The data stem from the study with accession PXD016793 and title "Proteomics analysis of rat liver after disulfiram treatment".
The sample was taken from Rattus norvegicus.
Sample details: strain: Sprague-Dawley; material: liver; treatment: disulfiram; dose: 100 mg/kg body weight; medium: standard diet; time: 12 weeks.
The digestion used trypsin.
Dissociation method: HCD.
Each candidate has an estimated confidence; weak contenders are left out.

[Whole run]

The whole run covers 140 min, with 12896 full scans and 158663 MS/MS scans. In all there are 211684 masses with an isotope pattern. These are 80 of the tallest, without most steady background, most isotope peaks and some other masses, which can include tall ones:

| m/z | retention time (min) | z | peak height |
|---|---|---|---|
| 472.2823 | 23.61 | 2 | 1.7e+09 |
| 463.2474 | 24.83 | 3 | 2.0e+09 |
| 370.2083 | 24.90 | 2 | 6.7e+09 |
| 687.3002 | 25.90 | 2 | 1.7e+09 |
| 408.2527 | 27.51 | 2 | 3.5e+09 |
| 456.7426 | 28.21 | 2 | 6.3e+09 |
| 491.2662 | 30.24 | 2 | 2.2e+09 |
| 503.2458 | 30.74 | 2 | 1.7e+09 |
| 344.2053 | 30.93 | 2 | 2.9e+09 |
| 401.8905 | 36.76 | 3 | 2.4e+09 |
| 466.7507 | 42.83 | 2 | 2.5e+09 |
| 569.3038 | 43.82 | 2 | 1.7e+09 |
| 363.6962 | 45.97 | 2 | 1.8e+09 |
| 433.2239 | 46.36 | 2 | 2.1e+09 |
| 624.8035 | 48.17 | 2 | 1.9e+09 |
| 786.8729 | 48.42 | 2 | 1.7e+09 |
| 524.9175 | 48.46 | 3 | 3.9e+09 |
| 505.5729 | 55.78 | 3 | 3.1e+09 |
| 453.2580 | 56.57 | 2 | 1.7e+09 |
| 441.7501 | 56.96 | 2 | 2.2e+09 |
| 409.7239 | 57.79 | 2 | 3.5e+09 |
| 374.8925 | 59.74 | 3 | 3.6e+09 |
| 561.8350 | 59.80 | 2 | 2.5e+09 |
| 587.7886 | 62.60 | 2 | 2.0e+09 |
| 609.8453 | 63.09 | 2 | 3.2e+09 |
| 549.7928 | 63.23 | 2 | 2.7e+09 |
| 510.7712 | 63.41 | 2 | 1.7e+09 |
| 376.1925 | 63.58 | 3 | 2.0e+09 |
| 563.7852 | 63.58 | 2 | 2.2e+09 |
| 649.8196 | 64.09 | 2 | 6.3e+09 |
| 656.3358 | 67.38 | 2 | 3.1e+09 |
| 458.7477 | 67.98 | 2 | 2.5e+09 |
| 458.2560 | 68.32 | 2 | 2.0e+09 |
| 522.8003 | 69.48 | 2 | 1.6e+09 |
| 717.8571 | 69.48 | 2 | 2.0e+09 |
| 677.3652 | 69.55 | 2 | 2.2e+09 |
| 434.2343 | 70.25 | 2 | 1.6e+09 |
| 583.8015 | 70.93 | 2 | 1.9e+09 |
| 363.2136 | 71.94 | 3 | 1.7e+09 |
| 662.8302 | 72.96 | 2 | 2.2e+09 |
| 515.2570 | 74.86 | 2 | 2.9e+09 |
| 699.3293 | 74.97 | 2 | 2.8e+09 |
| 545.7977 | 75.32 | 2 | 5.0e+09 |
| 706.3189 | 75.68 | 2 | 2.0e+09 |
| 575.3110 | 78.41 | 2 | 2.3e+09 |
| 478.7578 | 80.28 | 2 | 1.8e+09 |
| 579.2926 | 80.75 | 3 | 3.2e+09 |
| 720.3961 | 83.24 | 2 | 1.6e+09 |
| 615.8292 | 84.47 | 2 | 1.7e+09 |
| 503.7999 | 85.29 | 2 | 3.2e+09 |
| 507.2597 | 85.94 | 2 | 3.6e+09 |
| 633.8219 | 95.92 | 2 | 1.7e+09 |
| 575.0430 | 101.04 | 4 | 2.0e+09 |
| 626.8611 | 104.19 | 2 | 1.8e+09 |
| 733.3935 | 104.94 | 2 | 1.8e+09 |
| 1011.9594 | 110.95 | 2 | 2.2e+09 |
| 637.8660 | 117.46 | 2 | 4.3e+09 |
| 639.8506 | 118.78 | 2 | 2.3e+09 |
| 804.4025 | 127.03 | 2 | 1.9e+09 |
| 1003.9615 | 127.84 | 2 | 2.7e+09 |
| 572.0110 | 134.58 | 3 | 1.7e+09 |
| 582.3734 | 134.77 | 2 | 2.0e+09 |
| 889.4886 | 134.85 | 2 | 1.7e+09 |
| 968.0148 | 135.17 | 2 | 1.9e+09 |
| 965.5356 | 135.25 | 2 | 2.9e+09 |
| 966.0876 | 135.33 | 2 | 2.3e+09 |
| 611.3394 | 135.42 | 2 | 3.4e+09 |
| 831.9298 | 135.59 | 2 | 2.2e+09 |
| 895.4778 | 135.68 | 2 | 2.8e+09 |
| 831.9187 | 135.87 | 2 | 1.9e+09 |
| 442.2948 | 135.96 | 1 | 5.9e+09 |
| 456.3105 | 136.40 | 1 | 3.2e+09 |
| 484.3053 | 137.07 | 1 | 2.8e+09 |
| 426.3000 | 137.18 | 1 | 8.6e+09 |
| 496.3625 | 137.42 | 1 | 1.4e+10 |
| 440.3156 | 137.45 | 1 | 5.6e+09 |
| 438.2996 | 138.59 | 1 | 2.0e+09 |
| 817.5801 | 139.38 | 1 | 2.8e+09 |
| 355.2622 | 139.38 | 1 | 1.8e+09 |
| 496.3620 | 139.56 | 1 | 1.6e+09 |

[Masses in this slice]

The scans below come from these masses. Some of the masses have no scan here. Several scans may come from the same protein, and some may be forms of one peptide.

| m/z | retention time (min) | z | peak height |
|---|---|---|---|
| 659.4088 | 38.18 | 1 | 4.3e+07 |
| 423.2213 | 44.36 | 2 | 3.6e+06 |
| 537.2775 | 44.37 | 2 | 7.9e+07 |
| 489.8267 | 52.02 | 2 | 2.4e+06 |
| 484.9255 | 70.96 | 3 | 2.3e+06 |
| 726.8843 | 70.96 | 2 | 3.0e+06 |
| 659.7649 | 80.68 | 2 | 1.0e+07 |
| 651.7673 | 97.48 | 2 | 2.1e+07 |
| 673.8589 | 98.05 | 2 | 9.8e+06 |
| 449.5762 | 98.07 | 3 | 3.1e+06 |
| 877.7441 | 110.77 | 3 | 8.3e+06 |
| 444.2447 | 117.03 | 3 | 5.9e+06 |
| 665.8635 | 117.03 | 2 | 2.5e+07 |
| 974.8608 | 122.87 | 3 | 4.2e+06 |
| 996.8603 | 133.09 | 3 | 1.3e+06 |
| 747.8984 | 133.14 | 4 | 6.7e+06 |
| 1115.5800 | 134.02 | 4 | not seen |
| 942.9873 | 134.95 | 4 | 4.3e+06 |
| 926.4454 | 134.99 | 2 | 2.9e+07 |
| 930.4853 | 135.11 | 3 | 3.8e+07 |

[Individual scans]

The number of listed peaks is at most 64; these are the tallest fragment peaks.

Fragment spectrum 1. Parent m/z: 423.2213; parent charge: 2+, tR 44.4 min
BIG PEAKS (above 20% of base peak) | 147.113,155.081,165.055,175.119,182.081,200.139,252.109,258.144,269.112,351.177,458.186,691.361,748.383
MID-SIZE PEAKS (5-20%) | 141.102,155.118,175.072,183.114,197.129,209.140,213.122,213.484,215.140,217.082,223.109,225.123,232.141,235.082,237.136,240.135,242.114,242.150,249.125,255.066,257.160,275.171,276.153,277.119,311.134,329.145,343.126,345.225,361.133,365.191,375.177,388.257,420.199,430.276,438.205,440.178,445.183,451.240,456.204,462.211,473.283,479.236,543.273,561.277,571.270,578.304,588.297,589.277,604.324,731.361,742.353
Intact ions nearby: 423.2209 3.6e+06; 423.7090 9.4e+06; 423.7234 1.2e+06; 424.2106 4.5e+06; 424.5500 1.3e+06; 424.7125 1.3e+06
Top candidate: PGSSELQK 0.99
Fragment matches:
147.113	y1
155.081	b2
242.114	b3
257.160	y2-H2O
258.144	y2-NH3
275.171	y2
311.134	b4-H2O
329.145	b4
361.133	GSSE internal
388.257	y3
440.178	b5-H2O
458.186	b5
543.273	a6
571.270	b6
604.324	y5
691.361	y6
731.361	y7-NH3
748.383	y7

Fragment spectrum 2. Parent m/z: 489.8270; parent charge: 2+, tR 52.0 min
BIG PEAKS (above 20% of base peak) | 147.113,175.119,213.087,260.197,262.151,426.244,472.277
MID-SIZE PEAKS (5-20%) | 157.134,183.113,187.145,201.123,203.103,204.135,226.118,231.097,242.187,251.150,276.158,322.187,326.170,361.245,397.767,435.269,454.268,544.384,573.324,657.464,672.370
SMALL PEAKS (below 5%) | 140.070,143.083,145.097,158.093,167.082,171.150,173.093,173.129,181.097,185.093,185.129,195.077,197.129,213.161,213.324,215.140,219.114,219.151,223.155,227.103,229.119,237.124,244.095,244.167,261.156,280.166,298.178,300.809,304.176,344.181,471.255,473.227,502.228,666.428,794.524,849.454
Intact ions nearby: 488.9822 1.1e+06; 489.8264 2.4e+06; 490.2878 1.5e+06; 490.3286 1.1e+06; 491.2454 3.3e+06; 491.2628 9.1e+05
Top candidate: ALHLVGLKK 0.95
Fragment matches:
147.113	y1
157.134	a2
185.129	b2
304.176	b3-H2O
322.187	b3
397.767	y7^2
435.269	b4
544.384	y5
657.464	y6
794.524	y7

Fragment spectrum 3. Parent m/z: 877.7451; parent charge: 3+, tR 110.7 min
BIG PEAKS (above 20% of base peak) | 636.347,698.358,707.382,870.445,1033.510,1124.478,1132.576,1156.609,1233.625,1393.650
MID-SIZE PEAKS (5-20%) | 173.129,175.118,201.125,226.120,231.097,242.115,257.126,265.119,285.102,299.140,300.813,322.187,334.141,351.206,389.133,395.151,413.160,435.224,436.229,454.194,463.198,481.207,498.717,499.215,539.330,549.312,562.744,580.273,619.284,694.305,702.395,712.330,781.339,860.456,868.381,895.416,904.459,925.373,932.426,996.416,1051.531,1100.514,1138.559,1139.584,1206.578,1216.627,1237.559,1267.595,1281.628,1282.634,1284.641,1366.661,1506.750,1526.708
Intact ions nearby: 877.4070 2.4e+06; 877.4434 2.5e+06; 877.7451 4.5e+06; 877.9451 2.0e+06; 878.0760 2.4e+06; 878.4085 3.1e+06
Top candidate: HM(ox)QPPSSSGAQLC(cam)TVYYASLNFR isolated at M+1 0.95
Fragment matches:
173.129	TV-CO internal
175.118	y1
201.125	TV internal
226.120	QP internal
257.126	GAQ internal
285.102	b2
322.187	y2
395.151	b3-H2O
413.160	b3
435.224	YASL internal
436.229	y3
454.194	b9-H2O^2
463.198	b9^2
498.717	b10^2
499.215	b10^2 M+1
549.312	y4
562.744	b11^2
619.284	b12^2
636.347	y5
694.305	b6
707.382	y6
781.339	b7
870.445	y7
925.373	b9
932.426	b10-CH4SO
996.416	b10
1033.510	y8
1100.514	y20-H2O^2
1124.478	b11
1132.576	y9
1233.625	y10
1237.559	b12
1393.650	y11
1506.750	y12

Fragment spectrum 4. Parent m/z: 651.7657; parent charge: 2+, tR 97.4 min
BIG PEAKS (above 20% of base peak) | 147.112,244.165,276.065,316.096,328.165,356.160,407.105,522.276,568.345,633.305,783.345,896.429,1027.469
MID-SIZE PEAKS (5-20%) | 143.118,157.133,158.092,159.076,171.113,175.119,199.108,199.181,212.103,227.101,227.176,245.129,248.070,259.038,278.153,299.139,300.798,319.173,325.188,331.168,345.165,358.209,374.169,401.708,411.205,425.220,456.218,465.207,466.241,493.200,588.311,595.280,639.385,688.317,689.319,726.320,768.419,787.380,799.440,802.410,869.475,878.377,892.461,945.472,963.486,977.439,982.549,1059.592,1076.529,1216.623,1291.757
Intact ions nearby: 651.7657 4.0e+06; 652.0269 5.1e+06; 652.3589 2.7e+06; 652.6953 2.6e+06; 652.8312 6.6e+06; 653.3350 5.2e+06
Top candidate: DC(cam)MLGMEFSGR 0.99
Fragment matches:
158.092	y1-NH3
175.119	y1
248.070	a2
276.065	b2
319.173	y3
407.105	b3
466.241	y4
595.280	y5
726.320	y6
783.345	y7
896.429	y8
1027.469	y9

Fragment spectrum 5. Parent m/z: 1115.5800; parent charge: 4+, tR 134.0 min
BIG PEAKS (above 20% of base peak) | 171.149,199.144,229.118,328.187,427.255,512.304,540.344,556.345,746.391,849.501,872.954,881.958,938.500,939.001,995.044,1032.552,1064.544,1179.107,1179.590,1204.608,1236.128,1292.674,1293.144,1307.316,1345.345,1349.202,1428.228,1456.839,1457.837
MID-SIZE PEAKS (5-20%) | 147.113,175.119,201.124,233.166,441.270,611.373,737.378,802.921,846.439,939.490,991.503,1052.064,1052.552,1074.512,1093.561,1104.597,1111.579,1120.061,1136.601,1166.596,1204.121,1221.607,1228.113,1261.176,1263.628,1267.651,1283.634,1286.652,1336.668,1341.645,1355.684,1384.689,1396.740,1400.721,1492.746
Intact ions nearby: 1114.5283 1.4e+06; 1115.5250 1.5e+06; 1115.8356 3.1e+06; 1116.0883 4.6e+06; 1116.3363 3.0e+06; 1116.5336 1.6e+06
Top candidate: VVEVLAGEGHLYSHISALLNTQPM(ox)LQLEYTATDRHPQALK 0.99
Fragment matches:
147.113	y1
171.149	a2
199.144	b2
201.124	IS internal
229.118	VE internal
328.187	b3
427.255	b4
441.270	VEVL internal
540.344	b5
556.345	y5
611.373	b6
737.378	b14-H2O^2
746.391	b14^2
802.921	b15^2
846.439	b16^2
849.501	y7
872.954	b17-H2O^2
881.958	b17^2
938.500	b18^2
939.001	b18^2 M+1
991.503	b10
995.044	b19^2
1032.552	y18-CH4SO^2
1052.064	b20^2
1064.544	y18^2
1104.597	b11
1120.061	y19-NH3^2
1136.601	y10
1166.596	b22^2
1179.107	y20^2
1204.121	y21-CH4SO^2
1221.607	y32^3
1236.128	y21^2
1267.651	b12
1283.634	y34^3
1292.674	y22^2
1307.316	y35^3
1336.668	b13-H2O
1349.202	y23^2
1400.721	y12
1428.228	y25^2

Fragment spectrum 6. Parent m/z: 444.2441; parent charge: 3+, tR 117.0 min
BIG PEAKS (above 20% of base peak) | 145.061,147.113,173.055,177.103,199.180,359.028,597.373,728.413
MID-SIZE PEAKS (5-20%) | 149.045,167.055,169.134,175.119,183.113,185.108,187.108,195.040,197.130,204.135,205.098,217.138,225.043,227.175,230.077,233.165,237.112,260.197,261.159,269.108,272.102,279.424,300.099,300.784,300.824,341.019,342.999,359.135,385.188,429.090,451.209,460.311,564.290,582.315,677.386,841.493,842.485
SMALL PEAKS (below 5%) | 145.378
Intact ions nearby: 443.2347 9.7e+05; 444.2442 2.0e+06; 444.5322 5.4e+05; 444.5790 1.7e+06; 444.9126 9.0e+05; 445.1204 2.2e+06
Top candidate: DGGFLLMHTVLK 0.99
Fragment matches:
145.061	a2
147.113	y1
173.055	b2
230.077	b3
260.197	y2
359.135	b4-H2O
460.311	y4
597.373	y5
728.413	y6
841.493	y7

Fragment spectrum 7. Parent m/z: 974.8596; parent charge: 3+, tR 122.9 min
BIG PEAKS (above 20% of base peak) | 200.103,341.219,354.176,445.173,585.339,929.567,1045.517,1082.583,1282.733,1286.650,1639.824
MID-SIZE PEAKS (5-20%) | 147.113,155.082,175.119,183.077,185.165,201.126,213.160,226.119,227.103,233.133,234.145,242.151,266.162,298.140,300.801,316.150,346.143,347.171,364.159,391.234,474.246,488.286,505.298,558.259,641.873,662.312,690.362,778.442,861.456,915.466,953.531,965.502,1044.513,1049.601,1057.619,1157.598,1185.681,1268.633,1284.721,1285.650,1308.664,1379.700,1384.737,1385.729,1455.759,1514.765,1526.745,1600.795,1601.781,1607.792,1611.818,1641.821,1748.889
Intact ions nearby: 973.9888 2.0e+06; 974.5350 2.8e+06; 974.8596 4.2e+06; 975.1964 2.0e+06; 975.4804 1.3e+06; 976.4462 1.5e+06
Top candidate: VLVQVREEEPEAM(ox)LPGAQPTLISAISK isolated at M+1 0.98
Fragment matches:
147.113	y1
185.165	a2
201.126	y4-NH3^2
213.160	b2
226.119	PGA internal
234.145	y2
298.140	PEA internal
341.219	LVQ internal
354.176	PGAQ internal
445.173	PEAM(ox) internal
505.298	y5
558.259	PEAM(ox)L internal
641.873	y13^2
690.362	b12^2
929.567	y9
953.531	b8
1045.517	b19^2
1057.619	y10
1082.583	b9
1185.681	y12
1282.733	y13
1308.664	b11
1379.700	b12
1526.745	b13
1639.824	b14

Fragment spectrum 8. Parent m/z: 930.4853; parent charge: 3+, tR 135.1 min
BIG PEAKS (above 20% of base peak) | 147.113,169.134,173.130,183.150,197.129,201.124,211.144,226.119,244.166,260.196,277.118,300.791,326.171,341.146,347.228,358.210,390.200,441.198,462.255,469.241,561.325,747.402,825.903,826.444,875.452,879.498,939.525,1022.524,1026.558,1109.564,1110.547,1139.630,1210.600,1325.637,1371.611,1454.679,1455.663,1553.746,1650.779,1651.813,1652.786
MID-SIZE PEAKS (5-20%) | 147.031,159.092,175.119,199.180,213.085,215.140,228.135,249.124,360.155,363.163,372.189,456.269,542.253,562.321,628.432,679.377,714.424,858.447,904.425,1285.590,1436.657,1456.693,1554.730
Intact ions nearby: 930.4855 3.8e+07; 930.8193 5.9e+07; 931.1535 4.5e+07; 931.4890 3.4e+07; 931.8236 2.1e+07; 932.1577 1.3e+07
Top candidate: LSPQDKPIFLPVEDTSFQWVDSLK 0.99
Fragment matches:
147.113	y1
159.092	immonium W
169.134	PV-CO internal
173.130	a2
183.150	PI-CO internal
197.129	PV internal
201.124	b2
211.144	PI internal
226.119	PQ internal
260.196	y2
326.171	b6-H2O^2
341.146	PQD internal
347.228	y3
358.210	PIF internal
363.163	SFQ internal
372.189	QDK internal
441.198	PVED internal
462.255	y4
469.241	PQDK internal
561.325	y5
679.377	PQDKPI internal
747.402	y6
825.903	y14^2
875.452	y7
879.498	b8
1022.524	y8
1026.558	b9
1109.564	y9
1210.600	y10
1325.637	y11
1436.657	y12-H2O
1454.679	y12
1553.746	y13

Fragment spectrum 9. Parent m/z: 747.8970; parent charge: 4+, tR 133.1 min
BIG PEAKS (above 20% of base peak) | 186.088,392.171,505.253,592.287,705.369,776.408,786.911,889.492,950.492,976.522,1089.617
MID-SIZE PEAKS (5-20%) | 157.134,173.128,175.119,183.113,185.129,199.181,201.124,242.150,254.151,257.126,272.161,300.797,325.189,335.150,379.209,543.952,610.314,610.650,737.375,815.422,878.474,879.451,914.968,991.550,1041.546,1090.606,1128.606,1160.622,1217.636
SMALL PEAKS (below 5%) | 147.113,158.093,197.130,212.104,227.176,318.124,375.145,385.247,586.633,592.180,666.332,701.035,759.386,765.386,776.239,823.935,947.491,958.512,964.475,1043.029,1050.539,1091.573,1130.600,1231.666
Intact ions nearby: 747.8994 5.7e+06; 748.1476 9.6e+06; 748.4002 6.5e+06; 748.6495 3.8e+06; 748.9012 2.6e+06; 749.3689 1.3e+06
Top candidate: IQHGETVLIHSGSGGVGQAAISIALSLGC(cam)R 0.99
Fragment matches:
157.134	AI-CO internal
158.093	y1-NH3
173.128	TV-CO internal
175.119	y1
183.113	TV-H2O internal
185.129	AI internal
186.088	GQ internal
199.181	LI-CO internal
201.124	TV internal
227.176	LI internal
242.150	b2
254.151	AIS-H2O internal
257.126	GQA internal
272.161	AIS internal
318.124	y2-NH3
335.150	y2
375.145	y3-NH3
379.209	b3
385.247	AISI internal
392.171	y3
505.253	y4
543.952	b17^3
586.633	b18^3
592.287	y5
610.314	b19^3
610.650	b19^3 M+1
705.369	y6
737.375	b15^2
759.386	y7-NH3
765.386	b7
776.408	y7
786.911	b16^2
815.422	b17^2
878.474	b8
879.451	b18^2
889.492	y8
914.968	b19^2
950.492	b20^2
958.512	y9-H2O
976.522	y9
991.550	b9
1041.546	b22-H2O^2
1050.539	b22^2
1089.617	y10
1128.606	b10
1231.666	y12

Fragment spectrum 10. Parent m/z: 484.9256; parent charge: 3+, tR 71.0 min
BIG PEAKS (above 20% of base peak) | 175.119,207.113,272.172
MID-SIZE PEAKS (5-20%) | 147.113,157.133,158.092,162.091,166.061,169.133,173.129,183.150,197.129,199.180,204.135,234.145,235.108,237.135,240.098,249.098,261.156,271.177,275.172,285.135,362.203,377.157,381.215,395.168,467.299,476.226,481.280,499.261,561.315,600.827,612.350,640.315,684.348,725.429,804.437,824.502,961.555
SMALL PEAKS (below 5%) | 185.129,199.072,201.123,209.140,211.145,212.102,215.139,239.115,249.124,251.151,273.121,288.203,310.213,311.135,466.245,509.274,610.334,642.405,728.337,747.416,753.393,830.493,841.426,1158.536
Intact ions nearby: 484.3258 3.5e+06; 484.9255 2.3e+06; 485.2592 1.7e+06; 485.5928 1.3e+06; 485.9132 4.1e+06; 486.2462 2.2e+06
Top candidate: SFEQHVLLHTGGK 0.99
Fragment matches:
147.113	y1
204.135	y2
207.113	a2
235.108	b2
261.156	y3
362.203	y4
377.157	EQH-H2O internal
395.168	EQH internal
481.280	y9^2
499.261	y5
600.827	y11-H2O^2
612.350	y6
725.429	y7
728.337	b6
824.502	y8
841.426	b7
961.555	y9

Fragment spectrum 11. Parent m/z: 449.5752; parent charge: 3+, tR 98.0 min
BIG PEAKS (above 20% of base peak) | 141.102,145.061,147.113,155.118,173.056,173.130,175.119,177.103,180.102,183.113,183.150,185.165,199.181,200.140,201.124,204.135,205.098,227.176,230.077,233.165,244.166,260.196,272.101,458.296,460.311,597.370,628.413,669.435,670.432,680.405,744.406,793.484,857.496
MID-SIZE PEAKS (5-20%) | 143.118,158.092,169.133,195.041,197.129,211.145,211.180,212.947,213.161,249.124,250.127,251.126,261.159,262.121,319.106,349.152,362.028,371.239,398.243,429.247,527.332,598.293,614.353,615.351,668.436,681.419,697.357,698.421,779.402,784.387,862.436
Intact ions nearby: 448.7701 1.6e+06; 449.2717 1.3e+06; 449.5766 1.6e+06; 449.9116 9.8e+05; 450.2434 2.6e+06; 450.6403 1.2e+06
Relative to scan 6, the neutral mass is about 15.99 Da heavier. The peaks in common include that scan's b2, b3, y1, y2, y4 and y5. Moved by the same mass: scan 6's y6 to 744.406, y7 to 857.496.
Top candidate: DGGFLLM(ox)HTVLK 0.99
Fragment matches:
145.061	a2
147.113	y1
173.056	b2
230.077	b3
260.196	y2
429.247	y7^2
460.311	y4
597.370	y5
680.405	y6-CH4SO
744.406	y6
857.496	y7

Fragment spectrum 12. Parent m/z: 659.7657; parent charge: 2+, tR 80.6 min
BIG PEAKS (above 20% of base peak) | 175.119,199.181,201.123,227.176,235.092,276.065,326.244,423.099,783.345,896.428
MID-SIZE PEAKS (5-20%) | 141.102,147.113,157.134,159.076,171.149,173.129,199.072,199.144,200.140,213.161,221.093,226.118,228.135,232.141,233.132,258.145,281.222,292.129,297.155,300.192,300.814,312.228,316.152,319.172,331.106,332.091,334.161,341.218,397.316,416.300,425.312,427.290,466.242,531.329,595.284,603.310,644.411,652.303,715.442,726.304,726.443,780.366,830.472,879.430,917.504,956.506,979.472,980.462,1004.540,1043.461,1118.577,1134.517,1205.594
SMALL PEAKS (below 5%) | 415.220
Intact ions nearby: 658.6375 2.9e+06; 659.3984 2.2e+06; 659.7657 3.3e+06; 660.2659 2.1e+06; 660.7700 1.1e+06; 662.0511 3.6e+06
Relative to scan 4, this peptide measures about 16.00 Da heavier. Recurring here: scan 4's b2, y1, y3, y4, y5, y7 and y8. Shifted by that mass: scan 4's b3 to 423.099, y9 to 1043.461.
Top candidate: DC(cam)M(ox)LGMEFSGR 0.99
Fragment matches:
175.119	y1
232.141	y2
276.065	b2
292.129	FSG internal
319.172	y3
423.099	b3
466.242	y4
595.284	y5
783.345	y7
896.428	y8
979.472	y9-CH4SO
1043.461	y9

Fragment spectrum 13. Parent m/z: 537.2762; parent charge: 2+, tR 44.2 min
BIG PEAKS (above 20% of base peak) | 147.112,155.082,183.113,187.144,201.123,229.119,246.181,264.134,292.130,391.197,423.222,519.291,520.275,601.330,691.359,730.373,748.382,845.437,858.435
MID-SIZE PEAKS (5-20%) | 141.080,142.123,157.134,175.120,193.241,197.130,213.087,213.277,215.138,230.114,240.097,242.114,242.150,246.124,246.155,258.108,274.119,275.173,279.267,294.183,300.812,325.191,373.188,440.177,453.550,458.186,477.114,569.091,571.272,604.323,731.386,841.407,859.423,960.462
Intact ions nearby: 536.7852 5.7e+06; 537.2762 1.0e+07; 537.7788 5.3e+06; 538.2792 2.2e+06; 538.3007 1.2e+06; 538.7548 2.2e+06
Compared with scan 1, the neutral mass is about 228.11 Da heavier. Recurring here: that scan's y1, y2, y5, y6 and y7.
Top candidate: LDPGSSELQK 0.99
Fragment matches:
147.112	y1
201.123	a2
229.119	b2
242.114	PGS internal
275.173	y2
423.222	y8^2
458.186	PGSSE internal
571.272	PGSSEL internal
604.323	y5
691.359	y6
730.373	y7-H2O
748.382	y7
845.437	y8
960.462	y9

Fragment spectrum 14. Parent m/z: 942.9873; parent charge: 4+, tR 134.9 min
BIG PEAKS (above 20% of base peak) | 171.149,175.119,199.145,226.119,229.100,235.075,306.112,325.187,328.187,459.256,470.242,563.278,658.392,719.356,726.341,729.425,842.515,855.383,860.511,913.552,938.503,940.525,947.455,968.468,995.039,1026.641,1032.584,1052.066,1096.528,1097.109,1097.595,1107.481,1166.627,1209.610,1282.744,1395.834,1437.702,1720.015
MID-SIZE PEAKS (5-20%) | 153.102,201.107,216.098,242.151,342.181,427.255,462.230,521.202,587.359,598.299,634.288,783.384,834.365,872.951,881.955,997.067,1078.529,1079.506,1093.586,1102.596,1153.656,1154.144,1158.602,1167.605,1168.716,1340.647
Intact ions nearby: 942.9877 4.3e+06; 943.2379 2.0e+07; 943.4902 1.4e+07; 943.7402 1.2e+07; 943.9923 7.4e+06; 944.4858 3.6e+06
Against scan 5, the neutral mass is about 690.37 Da lighter. Recurring here: that scan's b2, b3, b4, b17^2, b18^2, b19^2 and b20^2. Moved by the same mass, divided by the ion's charge: that scan's y18^2 to 719.356 (y12^2 here).
Top candidate: VVEVLAGEGHLYSHISALLNTQPMLQLEYTATDR 0.99
Fragment matches:
171.149	a2
175.119	y1
199.145	b2
201.107	PM-CO internal
216.098	NT internal
226.119	QP internal
229.100	PM internal
242.151	LQ internal
328.187	b3
427.255	b4
462.230	y4
470.242	QPML internal
563.278	y5
719.356	y12^2
726.341	y6
783.384	y13^2
855.383	y7
872.951	b17-H2O^2
881.955	b17^2
938.503	b18^2
968.468	y8
995.039	b19^2
1052.066	b20^2
1079.506	y9-NH3
1093.586	b21-H2O^2
1096.528	y9
1102.596	b21^2
1166.627	b22^2
1209.610	y10
1340.647	y11
1437.702	y12

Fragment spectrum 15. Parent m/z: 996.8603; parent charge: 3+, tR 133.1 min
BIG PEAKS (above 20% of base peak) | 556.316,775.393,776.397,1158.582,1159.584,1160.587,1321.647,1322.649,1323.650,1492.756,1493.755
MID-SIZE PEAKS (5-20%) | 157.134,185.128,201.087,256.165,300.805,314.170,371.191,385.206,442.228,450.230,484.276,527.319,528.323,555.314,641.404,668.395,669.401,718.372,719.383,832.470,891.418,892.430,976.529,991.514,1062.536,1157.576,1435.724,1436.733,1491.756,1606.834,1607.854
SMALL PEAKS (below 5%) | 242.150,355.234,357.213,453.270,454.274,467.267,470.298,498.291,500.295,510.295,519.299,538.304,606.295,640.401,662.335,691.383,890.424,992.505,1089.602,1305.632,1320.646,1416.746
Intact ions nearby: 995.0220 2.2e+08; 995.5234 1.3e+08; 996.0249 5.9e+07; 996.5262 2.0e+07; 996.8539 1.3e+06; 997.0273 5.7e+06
The same neutral mass as scan 9, in a different charge state and at about the same time. The peaks in common include scan 9's b2, y7, y9 and y10.
Top candidate: IQHGETVLIHSGSGGVGQAAISIALSLGC(cam)R 0.60
Fragment matches:
242.150	b2
776.397	y7
976.529	y9
1089.602	y10
1416.746	b14

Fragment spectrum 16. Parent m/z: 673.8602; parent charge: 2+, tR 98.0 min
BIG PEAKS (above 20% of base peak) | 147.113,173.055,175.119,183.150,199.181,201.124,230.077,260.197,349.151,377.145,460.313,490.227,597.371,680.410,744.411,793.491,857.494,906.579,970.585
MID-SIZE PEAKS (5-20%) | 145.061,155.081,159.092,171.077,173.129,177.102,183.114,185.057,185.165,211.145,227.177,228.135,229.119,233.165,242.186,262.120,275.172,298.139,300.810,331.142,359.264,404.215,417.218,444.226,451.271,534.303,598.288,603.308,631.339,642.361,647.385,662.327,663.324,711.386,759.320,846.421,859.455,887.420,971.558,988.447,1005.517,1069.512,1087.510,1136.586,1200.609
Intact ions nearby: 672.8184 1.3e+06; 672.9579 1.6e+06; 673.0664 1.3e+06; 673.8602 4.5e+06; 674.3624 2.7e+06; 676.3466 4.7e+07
Same neutral mass as scan 11, at another charge and at about the same time. The peaks in common include that scan's b2, b3, y1, y2, y4, y5, y6 and y7.
Top candidate: DGGFLLM(ox)HTVLK 0.99
Fragment matches:
145.061	a2
147.113	y1
173.055	b2
173.129	TV-CO internal
183.114	TV-H2O internal
199.181	LL-CO internal
201.124	TV internal
227.177	LL internal
230.077	b3
242.186	y2-H2O
260.197	y2
262.120	GGF internal
349.151	a4
359.264	y3
377.145	b4
460.313	y4
490.227	b5
597.371	y5
603.308	b6
680.410	y6-CH4SO
744.411	y6
793.491	y7-CH4SO
857.494	y7
887.420	b8
906.579	y8-CH4SO
970.585	y8
988.447	b9
1069.512	b10-H2O
1087.510	b10
1200.609	b11

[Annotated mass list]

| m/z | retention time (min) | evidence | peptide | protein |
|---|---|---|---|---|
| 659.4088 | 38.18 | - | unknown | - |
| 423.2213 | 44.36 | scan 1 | PGSSELQK | Fasn |
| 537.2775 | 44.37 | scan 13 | LDPGSSELQK | Fasn |
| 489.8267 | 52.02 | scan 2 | ALHLVGLKK | Fasn |
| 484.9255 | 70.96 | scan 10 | SFEQHVLLHTGGK | Fasn |
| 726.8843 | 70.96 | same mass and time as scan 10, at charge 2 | SFEQHVLLHTGGK | Fasn |
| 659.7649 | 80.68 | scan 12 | DC(cam)M(ox)LGMEFSGR | Fasn |
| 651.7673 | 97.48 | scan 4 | DC(cam)MLGMEFSGR | Fasn |
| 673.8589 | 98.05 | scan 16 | DGGFLLM(ox)HTVLK | Fasn |
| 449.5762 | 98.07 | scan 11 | DGGFLLM(ox)HTVLK | Fasn |
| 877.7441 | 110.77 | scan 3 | HM(ox)QPPSSSGAQLC(cam)TVYYASLNFR isolated at M+1 | Fasn |
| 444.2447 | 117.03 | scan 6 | DGGFLLMHTVLK | Fasn |
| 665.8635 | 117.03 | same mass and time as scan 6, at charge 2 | DGGFLLMHTVLK | Fasn |
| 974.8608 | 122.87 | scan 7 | VLVQVREEEPEAM(ox)LPGAQPTLISAISK isolated at M+1 | Fasn |
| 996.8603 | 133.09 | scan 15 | IQHGETVLIHSGSGGVGQAAISIALSLGC(cam)R (uncertain) | Fasn, if the peptide is right |
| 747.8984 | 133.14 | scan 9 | IQHGETVLIHSGSGGVGQAAISIALSLGC(cam)R | Fasn |
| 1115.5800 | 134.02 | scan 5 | VVEVLAGEGHLYSHISALLNTQPM(ox)LQLEYTATDRHPQALK | Fasn |
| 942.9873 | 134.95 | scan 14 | VVEVLAGEGHLYSHISALLNTQPMLQLEYTATDR | Fasn |
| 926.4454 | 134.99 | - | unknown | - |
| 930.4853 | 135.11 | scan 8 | LSPQDKPIFLPVEDTSFQWVDSLK | Fasn |

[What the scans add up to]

- Scans 1, 2, 3, 4, 5, 6, 7, 8, 9, 10, 11, 12, 13, 14 and 16: 12 peptides of Fatty acid synthase (Fasn, P12785). These scans cover residues 1237-1276, 1333-1344, 1379-1387, 1400-1423, 1479-1488, 1546-1568, 1590-1600, 1659-1688, 1721-1733 and 1846-1872 of its 2505 residues. Scan 15 may belong here too.